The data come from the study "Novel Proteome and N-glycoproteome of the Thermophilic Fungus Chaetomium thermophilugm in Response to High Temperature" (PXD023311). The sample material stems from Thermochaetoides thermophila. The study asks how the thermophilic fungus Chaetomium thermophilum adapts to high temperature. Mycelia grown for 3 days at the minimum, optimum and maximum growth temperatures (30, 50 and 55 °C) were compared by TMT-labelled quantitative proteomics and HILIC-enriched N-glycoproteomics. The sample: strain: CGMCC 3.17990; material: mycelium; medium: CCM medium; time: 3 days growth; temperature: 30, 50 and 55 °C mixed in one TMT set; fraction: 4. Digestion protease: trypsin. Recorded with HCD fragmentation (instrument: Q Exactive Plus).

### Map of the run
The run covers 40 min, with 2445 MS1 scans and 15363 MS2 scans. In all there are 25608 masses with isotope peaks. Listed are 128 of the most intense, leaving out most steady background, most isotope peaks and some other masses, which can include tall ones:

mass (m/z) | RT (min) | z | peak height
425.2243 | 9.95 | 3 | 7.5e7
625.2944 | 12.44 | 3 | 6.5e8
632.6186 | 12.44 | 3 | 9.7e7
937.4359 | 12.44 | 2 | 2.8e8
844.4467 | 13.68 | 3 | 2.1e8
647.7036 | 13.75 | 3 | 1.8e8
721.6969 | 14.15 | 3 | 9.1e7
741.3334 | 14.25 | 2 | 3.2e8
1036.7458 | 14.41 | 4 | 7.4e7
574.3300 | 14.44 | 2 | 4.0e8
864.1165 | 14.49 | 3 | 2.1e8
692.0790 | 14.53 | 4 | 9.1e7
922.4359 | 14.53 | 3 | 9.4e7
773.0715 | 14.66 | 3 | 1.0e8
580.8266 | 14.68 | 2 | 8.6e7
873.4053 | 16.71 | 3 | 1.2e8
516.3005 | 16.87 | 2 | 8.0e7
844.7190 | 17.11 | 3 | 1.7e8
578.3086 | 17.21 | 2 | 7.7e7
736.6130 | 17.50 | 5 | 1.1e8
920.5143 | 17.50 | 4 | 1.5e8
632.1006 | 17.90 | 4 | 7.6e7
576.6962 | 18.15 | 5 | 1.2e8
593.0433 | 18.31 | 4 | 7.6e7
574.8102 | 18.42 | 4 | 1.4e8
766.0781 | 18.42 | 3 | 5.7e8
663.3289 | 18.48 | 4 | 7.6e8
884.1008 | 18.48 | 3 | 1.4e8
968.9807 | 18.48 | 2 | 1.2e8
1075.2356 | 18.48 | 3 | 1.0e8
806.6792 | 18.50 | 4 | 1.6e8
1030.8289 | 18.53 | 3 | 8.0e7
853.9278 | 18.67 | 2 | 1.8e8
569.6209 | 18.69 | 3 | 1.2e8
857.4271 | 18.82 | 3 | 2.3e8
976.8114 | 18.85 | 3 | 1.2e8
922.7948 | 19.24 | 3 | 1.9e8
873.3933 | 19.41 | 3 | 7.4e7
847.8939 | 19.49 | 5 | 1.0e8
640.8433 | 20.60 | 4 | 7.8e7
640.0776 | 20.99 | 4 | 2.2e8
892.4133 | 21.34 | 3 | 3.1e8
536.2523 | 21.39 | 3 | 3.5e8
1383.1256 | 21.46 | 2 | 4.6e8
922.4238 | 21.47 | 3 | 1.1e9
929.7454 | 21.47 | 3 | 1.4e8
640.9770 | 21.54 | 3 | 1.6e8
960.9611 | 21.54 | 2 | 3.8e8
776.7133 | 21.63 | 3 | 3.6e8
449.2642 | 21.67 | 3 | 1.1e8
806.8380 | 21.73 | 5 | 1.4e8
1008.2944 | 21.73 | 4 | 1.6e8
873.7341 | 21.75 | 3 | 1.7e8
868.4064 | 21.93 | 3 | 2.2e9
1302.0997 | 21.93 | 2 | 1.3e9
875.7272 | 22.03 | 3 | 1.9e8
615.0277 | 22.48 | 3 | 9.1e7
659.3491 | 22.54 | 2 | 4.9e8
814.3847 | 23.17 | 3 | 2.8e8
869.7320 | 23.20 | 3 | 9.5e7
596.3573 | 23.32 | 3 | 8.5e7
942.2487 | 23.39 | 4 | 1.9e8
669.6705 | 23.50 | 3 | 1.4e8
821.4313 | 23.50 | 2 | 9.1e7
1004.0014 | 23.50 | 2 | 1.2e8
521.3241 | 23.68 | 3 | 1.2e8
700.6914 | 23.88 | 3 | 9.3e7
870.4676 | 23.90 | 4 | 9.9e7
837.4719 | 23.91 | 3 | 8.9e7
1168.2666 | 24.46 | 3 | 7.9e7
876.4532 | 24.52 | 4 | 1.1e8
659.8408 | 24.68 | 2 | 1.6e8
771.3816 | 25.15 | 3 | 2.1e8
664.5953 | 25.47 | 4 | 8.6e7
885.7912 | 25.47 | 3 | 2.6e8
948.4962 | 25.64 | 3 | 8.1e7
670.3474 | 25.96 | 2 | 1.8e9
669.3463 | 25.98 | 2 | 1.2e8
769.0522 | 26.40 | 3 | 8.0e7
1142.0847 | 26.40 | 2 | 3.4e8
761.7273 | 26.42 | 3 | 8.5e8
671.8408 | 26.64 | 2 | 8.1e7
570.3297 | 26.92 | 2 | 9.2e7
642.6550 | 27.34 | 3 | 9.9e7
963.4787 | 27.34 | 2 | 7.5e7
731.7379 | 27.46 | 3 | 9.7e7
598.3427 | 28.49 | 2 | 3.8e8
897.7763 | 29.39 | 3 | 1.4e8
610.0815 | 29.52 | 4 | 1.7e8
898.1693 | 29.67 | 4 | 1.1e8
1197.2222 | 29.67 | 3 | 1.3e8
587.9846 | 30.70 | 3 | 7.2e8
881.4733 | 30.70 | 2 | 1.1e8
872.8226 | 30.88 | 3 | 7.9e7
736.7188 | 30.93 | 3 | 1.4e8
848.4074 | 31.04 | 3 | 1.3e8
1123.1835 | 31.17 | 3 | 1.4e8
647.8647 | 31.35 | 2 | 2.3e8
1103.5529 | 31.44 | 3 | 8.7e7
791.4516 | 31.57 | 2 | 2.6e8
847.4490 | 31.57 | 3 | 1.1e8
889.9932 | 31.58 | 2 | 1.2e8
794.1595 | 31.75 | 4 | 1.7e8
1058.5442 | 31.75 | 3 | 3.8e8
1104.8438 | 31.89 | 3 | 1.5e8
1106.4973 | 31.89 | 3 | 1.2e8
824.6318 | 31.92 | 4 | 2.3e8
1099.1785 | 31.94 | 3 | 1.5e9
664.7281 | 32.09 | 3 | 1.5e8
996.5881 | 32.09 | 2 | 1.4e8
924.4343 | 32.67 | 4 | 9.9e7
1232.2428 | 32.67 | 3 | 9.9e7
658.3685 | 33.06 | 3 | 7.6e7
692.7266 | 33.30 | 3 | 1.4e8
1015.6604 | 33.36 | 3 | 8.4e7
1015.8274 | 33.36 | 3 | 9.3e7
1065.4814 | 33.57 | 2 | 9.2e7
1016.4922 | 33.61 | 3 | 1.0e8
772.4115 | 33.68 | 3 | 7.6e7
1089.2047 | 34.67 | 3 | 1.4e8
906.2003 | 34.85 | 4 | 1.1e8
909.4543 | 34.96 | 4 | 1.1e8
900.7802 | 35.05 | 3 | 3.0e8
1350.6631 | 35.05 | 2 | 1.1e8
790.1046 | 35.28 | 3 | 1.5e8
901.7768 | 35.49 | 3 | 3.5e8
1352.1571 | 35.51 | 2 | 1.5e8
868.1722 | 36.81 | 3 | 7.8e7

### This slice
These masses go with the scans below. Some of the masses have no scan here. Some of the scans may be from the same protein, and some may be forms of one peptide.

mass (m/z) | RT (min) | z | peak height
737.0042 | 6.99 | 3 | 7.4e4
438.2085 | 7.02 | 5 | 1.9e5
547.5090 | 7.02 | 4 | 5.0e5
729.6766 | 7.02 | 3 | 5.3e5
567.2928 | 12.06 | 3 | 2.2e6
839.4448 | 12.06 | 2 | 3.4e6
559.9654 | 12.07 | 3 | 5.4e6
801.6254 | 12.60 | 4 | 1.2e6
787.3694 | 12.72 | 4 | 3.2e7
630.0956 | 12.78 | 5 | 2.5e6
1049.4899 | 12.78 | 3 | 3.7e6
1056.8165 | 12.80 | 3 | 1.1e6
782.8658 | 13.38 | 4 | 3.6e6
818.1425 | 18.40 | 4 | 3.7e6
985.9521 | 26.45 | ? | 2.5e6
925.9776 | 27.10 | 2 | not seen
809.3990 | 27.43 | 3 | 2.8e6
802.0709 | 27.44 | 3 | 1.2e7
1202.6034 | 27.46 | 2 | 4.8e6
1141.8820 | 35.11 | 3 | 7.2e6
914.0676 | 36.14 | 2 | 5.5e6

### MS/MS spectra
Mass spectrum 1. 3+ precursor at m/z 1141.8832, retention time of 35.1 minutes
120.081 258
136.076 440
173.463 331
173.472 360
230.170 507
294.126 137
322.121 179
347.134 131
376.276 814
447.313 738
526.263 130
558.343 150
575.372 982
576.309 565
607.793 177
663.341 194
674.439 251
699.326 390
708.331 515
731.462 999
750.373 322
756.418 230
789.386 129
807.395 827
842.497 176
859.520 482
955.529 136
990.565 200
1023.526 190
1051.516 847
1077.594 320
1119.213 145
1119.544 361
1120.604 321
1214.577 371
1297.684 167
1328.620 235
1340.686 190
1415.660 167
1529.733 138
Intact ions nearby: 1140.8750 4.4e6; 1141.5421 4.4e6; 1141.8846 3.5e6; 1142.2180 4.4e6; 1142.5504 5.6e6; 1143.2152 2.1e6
Assignments: nothing assigned
Ranked matches: none found

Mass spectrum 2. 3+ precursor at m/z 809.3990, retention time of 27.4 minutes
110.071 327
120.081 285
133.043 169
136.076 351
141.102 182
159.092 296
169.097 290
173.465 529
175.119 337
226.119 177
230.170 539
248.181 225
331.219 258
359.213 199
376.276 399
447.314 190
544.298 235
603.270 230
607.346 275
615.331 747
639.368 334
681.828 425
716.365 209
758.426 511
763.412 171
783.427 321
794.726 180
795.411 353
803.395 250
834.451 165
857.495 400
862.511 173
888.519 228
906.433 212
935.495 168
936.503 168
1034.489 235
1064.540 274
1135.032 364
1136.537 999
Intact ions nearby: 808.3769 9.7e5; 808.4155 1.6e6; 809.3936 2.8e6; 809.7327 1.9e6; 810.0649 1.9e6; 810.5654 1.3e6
Assignments: immonium F at 120.081; y1 at 175.119; whole tag at 230.170; a1 at 331.219; b1 at 359.213; b3 at 544.298; b4 at 615.331; y7 at 763.412; b6 at 783.427; parent-18^3 at 803.395; y8 at 834.451; y17^2 at 906.433; y9 at 935.495; y9 iso1 at 936.503; y20^2 at 1034.489; y10 at 1064.540
Ranked matches: {"[+229.1629]-ENAAPAINTNDETAFPSLGSR, carrying a sodium ion in place of a proton (+21.982 Da) at an undetermined site": "40%"}

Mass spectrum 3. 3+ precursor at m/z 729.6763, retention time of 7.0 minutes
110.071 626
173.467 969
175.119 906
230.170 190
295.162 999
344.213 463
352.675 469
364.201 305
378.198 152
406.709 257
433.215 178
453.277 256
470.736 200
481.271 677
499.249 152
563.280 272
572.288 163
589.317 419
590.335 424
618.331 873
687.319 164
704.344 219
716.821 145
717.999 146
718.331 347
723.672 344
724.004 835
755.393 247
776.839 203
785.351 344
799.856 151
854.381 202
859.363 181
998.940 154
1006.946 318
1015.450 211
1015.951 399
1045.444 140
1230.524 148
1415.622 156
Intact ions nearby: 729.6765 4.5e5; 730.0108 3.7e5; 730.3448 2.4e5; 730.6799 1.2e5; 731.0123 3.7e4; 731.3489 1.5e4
Assignments: immonium H at 110.071; y1 at 175.119; whole tag at 230.170; y5^2 at 295.162; b1 at 344.213; y6^2 at 352.675; b4^2 at 378.198; b5^2 at 406.709; a2 at 453.277; b6^2 at 470.736; b2 at 481.271; b7^2 at 499.249; b8^2 at 563.280; y5-17 at 572.288; y5 at 589.317; a3 at 590.335; b3 at 618.331; y6-17 at 687.319; y6 at 704.344; y13^2 at 716.821; parent-18^3 at 723.672; parent-17^3 at 724.004; b4 at 755.393; y14-17^2 at 776.839; y14^2 at 785.351; b12^2 at 799.856; y8-17 at 859.363; b16^2 at 1006.946; y9-17 at 1045.444; y11-17 at 1230.524
Ranked matches: {"[+229.1629]-NHHHGQGQWGDDGSNRR": "99%"}

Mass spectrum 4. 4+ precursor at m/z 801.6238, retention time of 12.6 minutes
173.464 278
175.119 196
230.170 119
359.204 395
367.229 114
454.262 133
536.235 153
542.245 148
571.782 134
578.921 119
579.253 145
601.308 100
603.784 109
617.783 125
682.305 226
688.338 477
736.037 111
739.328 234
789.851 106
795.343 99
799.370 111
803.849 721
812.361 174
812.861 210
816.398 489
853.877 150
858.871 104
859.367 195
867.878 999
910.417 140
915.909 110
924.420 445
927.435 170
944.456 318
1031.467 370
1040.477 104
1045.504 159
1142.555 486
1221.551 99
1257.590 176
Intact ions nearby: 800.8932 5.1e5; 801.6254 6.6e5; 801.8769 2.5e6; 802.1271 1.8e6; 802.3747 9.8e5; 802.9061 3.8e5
Assignments: y1 at 175.119; whole tag at 230.170; y3 at 359.204; b1 at 367.229; b2 at 454.262; b11^3 at 536.235; y10^2 at 571.782; b12^3 at 578.921; b12^3 iso1 at 579.253; y5 at 601.308; b8^2 at 617.783; b9^2 at 682.305; y6 at 688.338; b10^2 at 739.328; b11-17^2 at 795.343; y7-17 at 799.370; b11^2 at 803.849; y7 at 816.398; b12-18^2 at 858.871; b12-17^2 at 859.367; b12^2 at 867.878; b13-17^2 at 915.909; b13^2 at 924.420; y8-17 at 927.435; y8 at 944.456; b15^2 at 1031.467; b7 at 1040.477; y9 at 1045.504; y10 at 1142.555; y11 at 1257.590
Ranked matches: {"[+229.1629]-HSPC[+57.0215]SQNH[+57.0215]ENEQLVDPTQQSNQPSR": "85%"}

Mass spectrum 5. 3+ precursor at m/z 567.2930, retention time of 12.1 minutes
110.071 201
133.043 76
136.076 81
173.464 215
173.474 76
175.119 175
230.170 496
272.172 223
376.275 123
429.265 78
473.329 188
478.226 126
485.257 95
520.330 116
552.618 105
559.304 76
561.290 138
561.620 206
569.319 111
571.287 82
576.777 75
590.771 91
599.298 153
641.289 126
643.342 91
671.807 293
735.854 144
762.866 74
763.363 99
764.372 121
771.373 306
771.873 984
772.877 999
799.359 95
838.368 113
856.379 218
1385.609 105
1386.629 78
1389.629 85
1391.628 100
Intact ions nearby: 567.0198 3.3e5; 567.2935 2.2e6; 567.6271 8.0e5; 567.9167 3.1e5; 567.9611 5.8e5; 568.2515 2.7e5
Assignments: whole tag at 230.170; y1 at 376.275; y3 at 520.330; b3 at 559.304; parent-18^3 at 561.290; parent-17^3 at 561.620; y9^2 at 571.287
Ranked matches: {"[+229.1629]-SQNPTANSEGSK[+229.1629] + a sodium ion in place of a proton (+21.982 Da) (site open)": "40%"}

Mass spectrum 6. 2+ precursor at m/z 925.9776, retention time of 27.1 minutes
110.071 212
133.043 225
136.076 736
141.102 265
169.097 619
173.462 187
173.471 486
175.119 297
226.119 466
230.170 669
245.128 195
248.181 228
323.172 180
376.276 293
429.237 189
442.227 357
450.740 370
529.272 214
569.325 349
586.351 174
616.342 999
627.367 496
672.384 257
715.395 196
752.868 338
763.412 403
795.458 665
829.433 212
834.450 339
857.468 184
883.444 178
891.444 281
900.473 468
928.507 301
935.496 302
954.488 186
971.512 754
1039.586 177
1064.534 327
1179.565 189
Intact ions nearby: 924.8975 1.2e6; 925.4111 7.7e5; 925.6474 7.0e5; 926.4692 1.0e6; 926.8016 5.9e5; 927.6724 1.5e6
Assignments: y1 at 175.119; whole tag at 230.170; int(PSLGS) at 442.227; y6 at 616.342; b4 at 672.384; y7 at 763.412; y8 at 834.450; y9 at 935.496; y10 at 1064.534; y11 at 1179.565
Ranked matches: {"[+229.1629]-INTNDETAFPSLGSR": "99%"}

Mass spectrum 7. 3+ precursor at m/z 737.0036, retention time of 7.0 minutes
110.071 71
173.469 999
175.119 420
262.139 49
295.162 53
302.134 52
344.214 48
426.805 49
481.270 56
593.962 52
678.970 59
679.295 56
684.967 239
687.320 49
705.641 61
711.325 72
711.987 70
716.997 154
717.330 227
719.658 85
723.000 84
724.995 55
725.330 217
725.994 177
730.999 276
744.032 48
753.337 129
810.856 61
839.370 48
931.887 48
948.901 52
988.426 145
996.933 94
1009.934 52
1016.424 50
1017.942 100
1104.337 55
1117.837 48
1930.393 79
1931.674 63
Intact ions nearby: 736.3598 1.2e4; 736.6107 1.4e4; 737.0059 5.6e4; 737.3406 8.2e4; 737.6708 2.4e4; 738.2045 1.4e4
Assignments: immonium H at 110.071; y1 at 175.119; y5^2 at 295.162; b1 at 344.214; b2 at 481.270; y6-17 at 687.320; parent-18^3 at 730.999; b11^2 at 753.337; b12^2 at 810.856; b13^2 at 839.370; b16^2 at 1017.942
Ranked matches: {"[+229.1629]-NHHHGQGQWGDDGSNRR, carrying a sodium ion in place of a proton (+21.982 Da) at an undetermined site": "40%"}

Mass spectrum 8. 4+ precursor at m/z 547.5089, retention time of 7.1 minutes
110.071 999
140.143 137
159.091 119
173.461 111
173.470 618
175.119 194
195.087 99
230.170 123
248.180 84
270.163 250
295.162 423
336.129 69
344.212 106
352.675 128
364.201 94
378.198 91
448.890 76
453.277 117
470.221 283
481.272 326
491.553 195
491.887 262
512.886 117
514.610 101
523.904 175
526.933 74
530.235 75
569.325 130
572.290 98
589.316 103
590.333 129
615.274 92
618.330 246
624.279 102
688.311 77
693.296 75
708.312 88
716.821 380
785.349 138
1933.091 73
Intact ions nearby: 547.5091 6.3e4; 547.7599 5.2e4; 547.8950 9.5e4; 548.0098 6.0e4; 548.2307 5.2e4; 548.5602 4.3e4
The same neutral mass as scan 3, at another charge and at about the same time. Recurring here: that scan's b3, b4^2, y1, y5, y5^2, y6^2, y13^2 and y14^2.
Assignments: immonium H at 110.071; immonium W at 159.091; y1 at 175.119; int(HG) at 195.087; whole tag at 230.170; y5^2 at 295.162; b1 at 344.212; y6^2 at 352.675; b4^2 at 378.198; a2 at 453.277; b2 at 481.272; y14^3 at 523.904; y5-17 at 572.290; y5 at 589.316; a3 at 590.333; y16^3 at 615.274; b3 at 618.330; y11^2 at 624.279; y12^2 at 688.311; y13-17^2 at 708.312; y13^2 at 716.821; y14^2 at 785.349
Ranked matches: {"[+229.1629]-NHHHGQGQWGDDGSNRR": "99%"}

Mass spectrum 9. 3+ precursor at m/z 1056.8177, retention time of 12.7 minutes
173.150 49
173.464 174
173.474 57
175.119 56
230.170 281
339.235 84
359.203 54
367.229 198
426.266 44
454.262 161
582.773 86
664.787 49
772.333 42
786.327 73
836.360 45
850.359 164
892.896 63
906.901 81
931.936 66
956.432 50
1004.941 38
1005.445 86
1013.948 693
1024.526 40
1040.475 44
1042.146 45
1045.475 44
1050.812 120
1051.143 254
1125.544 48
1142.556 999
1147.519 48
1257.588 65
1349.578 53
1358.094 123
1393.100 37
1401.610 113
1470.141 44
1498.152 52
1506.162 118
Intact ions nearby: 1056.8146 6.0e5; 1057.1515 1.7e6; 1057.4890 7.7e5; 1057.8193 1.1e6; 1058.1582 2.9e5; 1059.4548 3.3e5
Assignments: y1 at 175.119; whole tag at 230.170; a1 at 339.235; y3 at 359.203; b1 at 367.229; a2 at 426.266; b2 at 454.262; b9^2 at 664.787; b11^2 at 786.327; b12^2 at 850.359; b13^2 at 906.901; b14^2 at 956.432; b15-18^2 at 1004.941; b15-18^2 iso1 at 1005.445; b15^2 at 1013.948; b7 at 1040.475; parent-18^3 at 1050.812; parent-17^3 at 1051.143; y10 at 1142.556; y11 at 1257.588; y23-17^2 at 1349.578; y23^2 at 1358.094; y24-17^2 at 1393.100; y24^2 at 1401.610
Ranked matches: {"[+229.1629]-HSPC[+57.0215]SQNHENEQLVDPTQQSNQPSR with a sodium ion in place of a proton (+21.982 Da); the site is not settled": "40%"}

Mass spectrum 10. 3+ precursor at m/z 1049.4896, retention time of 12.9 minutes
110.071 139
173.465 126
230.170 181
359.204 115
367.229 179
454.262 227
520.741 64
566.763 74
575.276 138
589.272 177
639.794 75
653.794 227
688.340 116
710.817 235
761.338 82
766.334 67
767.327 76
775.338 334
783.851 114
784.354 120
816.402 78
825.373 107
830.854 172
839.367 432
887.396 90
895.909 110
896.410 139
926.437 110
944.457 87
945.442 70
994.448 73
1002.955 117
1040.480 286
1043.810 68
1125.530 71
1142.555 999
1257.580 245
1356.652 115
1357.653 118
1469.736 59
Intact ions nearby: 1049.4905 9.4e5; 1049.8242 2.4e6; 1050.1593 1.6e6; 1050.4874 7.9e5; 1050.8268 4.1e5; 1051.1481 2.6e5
Relative to scan 4, the neutral mass is about 57.02 Da lighter. The peaks in common include scan 4's b2, b7, y3, y6, y7, y8, y10 and y11. Shifted by that mass, divided by the ion's charge: scan 4's b8^2 to 589.272, b9^2 to 653.794, b10^2 to 710.817, b11^2 to 775.338, b12^2 to 839.367.
Assignments: immonium H at 110.071; whole tag at 230.170; y3 at 359.204; b1 at 367.229; b2 at 454.262; b7^2 at 520.741; b8^2 at 589.272; b9^2 at 653.794; y6 at 688.340; b10^2 at 710.817; b11-18^2 at 766.334; b11^2 at 775.338; y7 at 816.402; b12-17^2 at 830.854; b12^2 at 839.367; b13-17^2 at 887.396; b13^2 at 895.909; b13^2 iso1 at 896.410; b6 at 926.437; y8 at 944.457; b14^2 at 945.442; b15-17^2 at 994.448; b15^2 at 1002.955; b7 at 1040.480; parent-17^3 at 1043.810; y10-17 at 1125.530; y10 at 1142.555; y11 at 1257.580; y12 at 1356.652; y12 iso1 at 1357.653; y13 at 1469.736
Ranked matches: {"[+229.1629]-HSPC[+57.0215]SQNHENEQLVDPTQQSNQPSR": "99%"}

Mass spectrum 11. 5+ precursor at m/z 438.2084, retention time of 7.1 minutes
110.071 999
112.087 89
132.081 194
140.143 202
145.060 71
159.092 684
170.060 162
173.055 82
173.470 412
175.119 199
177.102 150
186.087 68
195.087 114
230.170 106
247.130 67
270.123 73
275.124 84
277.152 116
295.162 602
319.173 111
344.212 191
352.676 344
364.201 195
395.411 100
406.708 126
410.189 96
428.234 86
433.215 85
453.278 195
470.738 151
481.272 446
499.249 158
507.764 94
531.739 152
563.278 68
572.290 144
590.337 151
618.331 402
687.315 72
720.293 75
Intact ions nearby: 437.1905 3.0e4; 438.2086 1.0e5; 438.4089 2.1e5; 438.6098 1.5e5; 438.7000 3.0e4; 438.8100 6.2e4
Same neutral mass as scan 8, in a different charge state and at about the same time. The peaks in common include that scan's b1, b2, b3, y1, y5^2 and y6^2.
Assignments: immonium H at 110.071; immonium R-17 at 112.087; int(GS) at 145.060; immonium W at 159.092; int(GD) at 173.055; y1 at 175.119; int(GQ) at 186.087; int(HG) at 195.087; whole tag at 230.170; int(HH-28) at 247.130; int(HH) at 275.124; y5^2 at 295.162; b1 at 344.212; y6^2 at 352.676; b5^2 at 406.708; y7^2 at 410.189; y3-17 at 428.234; a2 at 453.278; b6^2 at 470.738; b2 at 481.272; b7^2 at 499.249; y9^2 at 531.739; b8^2 at 563.278; y5-17 at 572.290; a3 at 590.337; b3 at 618.331; y6-17 at 687.315
Ranked matches: {"[+229.1629]-NHHHGQGQWGDDGSNRR": "99%"}

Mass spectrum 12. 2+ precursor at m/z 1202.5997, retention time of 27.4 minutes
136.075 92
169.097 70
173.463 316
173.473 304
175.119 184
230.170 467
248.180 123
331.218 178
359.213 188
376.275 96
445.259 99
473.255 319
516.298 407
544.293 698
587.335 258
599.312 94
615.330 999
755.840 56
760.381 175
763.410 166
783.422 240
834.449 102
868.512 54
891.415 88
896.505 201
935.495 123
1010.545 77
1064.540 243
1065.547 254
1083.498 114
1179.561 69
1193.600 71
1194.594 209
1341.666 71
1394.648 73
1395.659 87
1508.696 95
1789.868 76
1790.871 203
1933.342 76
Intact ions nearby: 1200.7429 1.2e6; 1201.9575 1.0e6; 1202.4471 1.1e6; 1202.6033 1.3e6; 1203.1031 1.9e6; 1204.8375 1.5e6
Compared with scan 6, the neutral mass is about 553.24 Da heavier. Recurring here: that scan's y1, y7, y8, y9, y10 and y11.
Assignments: int(AP) at 169.097; y1 at 175.119; whole tag at 230.170; a1 at 331.218; b1 at 359.213; a2 at 445.259; b2 at 473.255; a3 at 516.298; b3 at 544.293; a4 at 587.335; y6-17 at 599.312; b4 at 615.330; y7 at 763.410; b6 at 783.422; y8 at 834.449; a7 at 868.512; b7 at 896.505; y9 at 935.495; b8 at 1010.545; y10 at 1064.540; y10 iso1 at 1065.547; y11 at 1179.561; parent-18^2 at 1193.600; y13 at 1394.648; y13 iso1 at 1395.659; y14 at 1508.696; y17 at 1789.868
Ranked matches: {"[+229.1629]-ENAAPAINTNDETAFPSLGSR": "99%"}

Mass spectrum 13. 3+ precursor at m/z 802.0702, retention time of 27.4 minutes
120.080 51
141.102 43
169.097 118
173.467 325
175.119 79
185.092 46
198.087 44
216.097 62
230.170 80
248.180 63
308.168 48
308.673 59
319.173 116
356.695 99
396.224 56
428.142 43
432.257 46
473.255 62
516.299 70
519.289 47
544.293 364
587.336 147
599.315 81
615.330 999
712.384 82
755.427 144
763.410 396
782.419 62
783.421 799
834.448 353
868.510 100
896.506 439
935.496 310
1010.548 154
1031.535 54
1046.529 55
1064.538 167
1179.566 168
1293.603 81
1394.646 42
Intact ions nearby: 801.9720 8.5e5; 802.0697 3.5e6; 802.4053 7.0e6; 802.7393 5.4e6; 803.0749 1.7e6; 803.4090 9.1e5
Same neutral mass as scan 12, at another charge and at about the same time. Shared peaks include scan 12's b8, y1, y7, y8, y9, y10, y11 and y13.
Assignments: immonium F at 120.080; int(AP-28) at 141.102; int(AP) at 169.097; y1 at 175.119; int(PS) at 185.092; int(NT-18) at 198.087; int(NT) at 216.097; whole tag at 230.170; y6^2 at 308.673; y3 at 319.173; int(PAIN) at 396.224; y4 at 432.257; b2 at 473.255; a3 at 516.299; y5 at 519.289; b3 at 544.293; a4 at 587.336; y6-17 at 599.315; b4 at 615.330; b5 at 712.384; a6 at 755.427; y7 at 763.410; b6 at 783.421; y8 at 834.448; a7 at 868.510; b7 at 896.506; y9 at 935.496; b8 at 1010.548; y10-18 at 1046.529; y10 at 1064.538; y11 at 1179.566; y12 at 1293.603; y13 at 1394.646
Ranked matches: {"[+229.1629]-ENAAPAINTNDETAFPSLGSR": "99%"}

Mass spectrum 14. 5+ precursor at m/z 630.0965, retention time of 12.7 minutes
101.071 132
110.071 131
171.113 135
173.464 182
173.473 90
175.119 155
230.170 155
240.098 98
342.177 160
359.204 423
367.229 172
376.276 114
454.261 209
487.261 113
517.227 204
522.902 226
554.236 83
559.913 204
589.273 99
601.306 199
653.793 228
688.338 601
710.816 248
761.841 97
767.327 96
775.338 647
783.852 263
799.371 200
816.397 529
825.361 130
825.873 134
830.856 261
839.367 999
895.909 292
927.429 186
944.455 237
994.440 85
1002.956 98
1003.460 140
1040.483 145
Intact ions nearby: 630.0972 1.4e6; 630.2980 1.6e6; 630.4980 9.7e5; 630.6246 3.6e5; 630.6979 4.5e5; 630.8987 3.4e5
The same neutral mass as scan 10, at another charge and at about the same time. Recurring here: that scan's b11^2, b12^2, b13^2, b15^2, y3, y6, y7 and y8.
Assignments: immonium Q at 101.071; immonium H at 110.071; y1 at 175.119; whole tag at 230.170; y3-17 at 342.177; y3 at 359.204; b1 at 367.229; b2 at 454.261; y4 at 487.261; b11^3 at 517.227; b12^3 at 559.913; b8^2 at 589.273; y5 at 601.306; b9^2 at 653.793; y6 at 688.338; b10^2 at 710.816; b11^2 at 775.338; y7-17 at 799.371; y7 at 816.397; b12-17^2 at 830.856; b12^2 at 839.367; b13^2 at 895.909; y8 at 944.455; b15-17^2 at 994.440; b15^2 at 1002.956; b15^2 iso1 at 1003.460; b7 at 1040.483
Ranked matches: {"[+229.1629]-HSPC[+57.0215]SQNHENEQLVDPTQQSNQPSR": "99%"}

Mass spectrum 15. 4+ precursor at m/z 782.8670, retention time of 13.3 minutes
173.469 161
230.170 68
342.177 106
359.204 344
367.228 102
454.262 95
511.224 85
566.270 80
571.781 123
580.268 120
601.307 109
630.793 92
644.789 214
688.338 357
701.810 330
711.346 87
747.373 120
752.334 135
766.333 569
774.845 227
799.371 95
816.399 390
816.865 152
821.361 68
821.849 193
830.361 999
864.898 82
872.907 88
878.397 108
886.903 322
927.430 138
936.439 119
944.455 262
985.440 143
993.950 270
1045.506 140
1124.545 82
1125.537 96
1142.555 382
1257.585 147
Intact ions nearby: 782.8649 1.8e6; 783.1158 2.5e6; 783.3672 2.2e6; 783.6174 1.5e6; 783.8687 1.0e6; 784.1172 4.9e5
Against scan 14, the neutral mass is about 18.01 Da lighter. Shared peaks include that scan's b1, b2, y3, y5, y6, y7 and y8. Shifted by that mass, divided by the ion's charge: that scan's b8^2 to 580.268, b9^2 to 644.789, b10^2 to 701.810, b11^2 to 766.333, b11^3 to 511.224.
Assignments: whole tag at 230.170; y3-17 at 342.177; y3 at 359.204; b1 at 367.228; b2 at 454.262; b11^3 at 511.224; y10^2 at 571.781; b8^2 at 580.268; y5 at 601.307; b9^2 at 644.789; y6 at 688.338; b10^2 at 701.810; b4 at 711.346; b11^2 at 766.333; y7-17 at 799.371; y7 at 816.399; b12-18^2 at 821.361; b12-17^2 at 821.849; b12^2 at 830.361; b13-17^2 at 878.397; b13^2 at 886.903; y8-17 at 927.430; b14^2 at 936.439; y8 at 944.455; b24^3 at 985.440; b15^2 at 993.950; y9 at 1045.506; y10-18 at 1124.545; y10-17 at 1125.537; y10 at 1142.555; y11 at 1257.585
Ranked matches: {"[+229.1629]-HSPC[+57.0215]S[-18.0106]QNHENEQLVDPTQQSNQPSR": "85%"}

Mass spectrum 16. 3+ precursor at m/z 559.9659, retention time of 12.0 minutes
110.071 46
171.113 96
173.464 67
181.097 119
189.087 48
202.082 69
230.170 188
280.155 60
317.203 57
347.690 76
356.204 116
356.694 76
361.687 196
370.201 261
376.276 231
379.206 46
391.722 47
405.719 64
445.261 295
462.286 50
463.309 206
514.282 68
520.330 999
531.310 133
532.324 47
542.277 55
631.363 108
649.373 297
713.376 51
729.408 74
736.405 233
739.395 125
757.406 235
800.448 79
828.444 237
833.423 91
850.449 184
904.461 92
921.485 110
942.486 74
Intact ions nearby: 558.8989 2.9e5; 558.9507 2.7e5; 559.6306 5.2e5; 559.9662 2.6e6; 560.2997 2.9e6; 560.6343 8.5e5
Assignments: int(NS) at 202.082; whole tag at 230.170; b1 at 317.203; y1 at 376.276; b2 at 445.261; y2 at 463.309; y3 at 520.330; a3 at 531.310; b3-17 at 542.277; y4-18 at 631.363; y4 at 649.373; a5 at 729.408; y5 at 736.405; b5-18 at 739.395; b5 at 757.406; a6 at 800.448; b6 at 828.444; y6-17 at 833.423; y6 at 850.449; y7-17 at 904.461; y7 at 921.485; b7 at 942.486
Ranked matches: {"[+229.1629]-SQNPTANSEGSK[+229.1629]": "99%"}

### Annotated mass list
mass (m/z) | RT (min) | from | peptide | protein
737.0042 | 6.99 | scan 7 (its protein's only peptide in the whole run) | [+229.1629]-NHHHGQGQWGDDGSNRR + a sodium ion in place of a proton (+21.982 Da) (site open) (only a guess) | von willebrand factor (VWF) type A domain-containing protein (G0S6B4), if the peptide is right (rests on one peptide)
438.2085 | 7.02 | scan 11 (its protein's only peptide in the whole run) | [+229.1629]-NHHHGQGQWGDDGSNRR | von willebrand factor (VWF) type A domain-containing protein (G0S6B4) (rests on one peptide)
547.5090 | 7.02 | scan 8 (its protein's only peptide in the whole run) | [+229.1629]-NHHHGQGQWGDDGSNRR | von willebrand factor (VWF) type A domain-containing protein (G0S6B4) (rests on one peptide)
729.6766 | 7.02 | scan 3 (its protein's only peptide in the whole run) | [+229.1629]-NHHHGQGQWGDDGSNRR | von willebrand factor (VWF) type A domain-containing protein (G0S6B4) (rests on one peptide)
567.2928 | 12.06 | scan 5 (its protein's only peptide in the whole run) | [+229.1629]-SQNPTANSEGSK[+229.1629] with a sodium ion in place of a proton (+21.982 Da) (unlocalised) (only a guess) | Putative GTP-binding protein (G0S7G1), if the peptide is right (rests on one peptide)
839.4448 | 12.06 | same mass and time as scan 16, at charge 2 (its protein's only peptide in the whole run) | [+229.1629]-SQNPTANSEGSK[+229.1629] | Putative GTP-binding protein (G0S7G1) (rests on one peptide)
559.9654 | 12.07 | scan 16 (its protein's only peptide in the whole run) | [+229.1629]-SQNPTANSEGSK[+229.1629] | Putative GTP-binding protein (G0S7G1) (rests on one peptide)
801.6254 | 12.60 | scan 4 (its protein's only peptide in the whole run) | [+229.1629]-HSPC[+57.0215]SQNH[+57.0215]ENEQLVDPTQQSNQPSR | Major facilitator superfamily (MFS) profile domain-containing protein (G0S0Z9) (rests on one peptide)
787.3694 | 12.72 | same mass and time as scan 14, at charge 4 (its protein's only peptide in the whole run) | [+229.1629]-HSPC[+57.0215]SQNHENEQLVDPTQQSNQPSR | Major facilitator superfamily (MFS) profile domain-containing protein (G0S0Z9) (rests on one peptide)
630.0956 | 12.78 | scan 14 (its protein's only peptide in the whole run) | [+229.1629]-HSPC[+57.0215]SQNHENEQLVDPTQQSNQPSR | Major facilitator superfamily (MFS) profile domain-containing protein (G0S0Z9) (rests on one peptide)
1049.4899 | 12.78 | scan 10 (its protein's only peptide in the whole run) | [+229.1629]-HSPC[+57.0215]SQNHENEQLVDPTQQSNQPSR | Major facilitator superfamily (MFS) profile domain-containing protein (G0S0Z9) (rests on one peptide)
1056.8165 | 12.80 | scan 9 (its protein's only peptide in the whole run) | [+229.1629]-HSPC[+57.0215]SQNHENEQLVDPTQQSNQPSR, carrying a sodium ion in place of a proton (+21.982 Da) at an undetermined site (only a guess) | Major facilitator superfamily (MFS) profile domain-containing protein (G0S0Z9), if the peptide is right (rests on one peptide)
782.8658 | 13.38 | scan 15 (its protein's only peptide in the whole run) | [+229.1629]-HSPC[+57.0215]S[-18.0106]QNHENEQLVDPTQQSNQPSR | Major facilitator superfamily (MFS) profile domain-containing protein (G0S0Z9) (rests on one peptide)
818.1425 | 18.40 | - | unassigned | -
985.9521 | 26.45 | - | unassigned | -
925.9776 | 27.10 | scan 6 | [+229.1629]-INTNDETAFPSLGSR | Hyaluronan/mRNA-binding protein domain-containing protein (G0S428)
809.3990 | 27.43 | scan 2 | [+229.1629]-ENAAPAINTNDETAFPSLGSR with a sodium ion in place of a proton (+21.982 Da) (unlocalised) (only a guess) | Hyaluronan/mRNA-binding protein domain-containing protein (G0S428), if the peptide is right
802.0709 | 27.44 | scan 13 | [+229.1629]-ENAAPAINTNDETAFPSLGSR | Hyaluronan/mRNA-binding protein domain-containing protein (G0S428)
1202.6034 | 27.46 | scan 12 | [+229.1629]-ENAAPAINTNDETAFPSLGSR | Hyaluronan/mRNA-binding protein domain-containing protein (G0S428)
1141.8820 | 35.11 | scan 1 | unassigned | -
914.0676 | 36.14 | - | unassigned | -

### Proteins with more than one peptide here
- Scans 6, 12 and 13: 2 peptides of Hyaluronan/mRNA-binding protein domain-containing protein (CTHT_0022330, G0S428, Chaetomium thermophilum). These scans cover residues 282-302 of its 302 residues. Scan 2 may belong here too.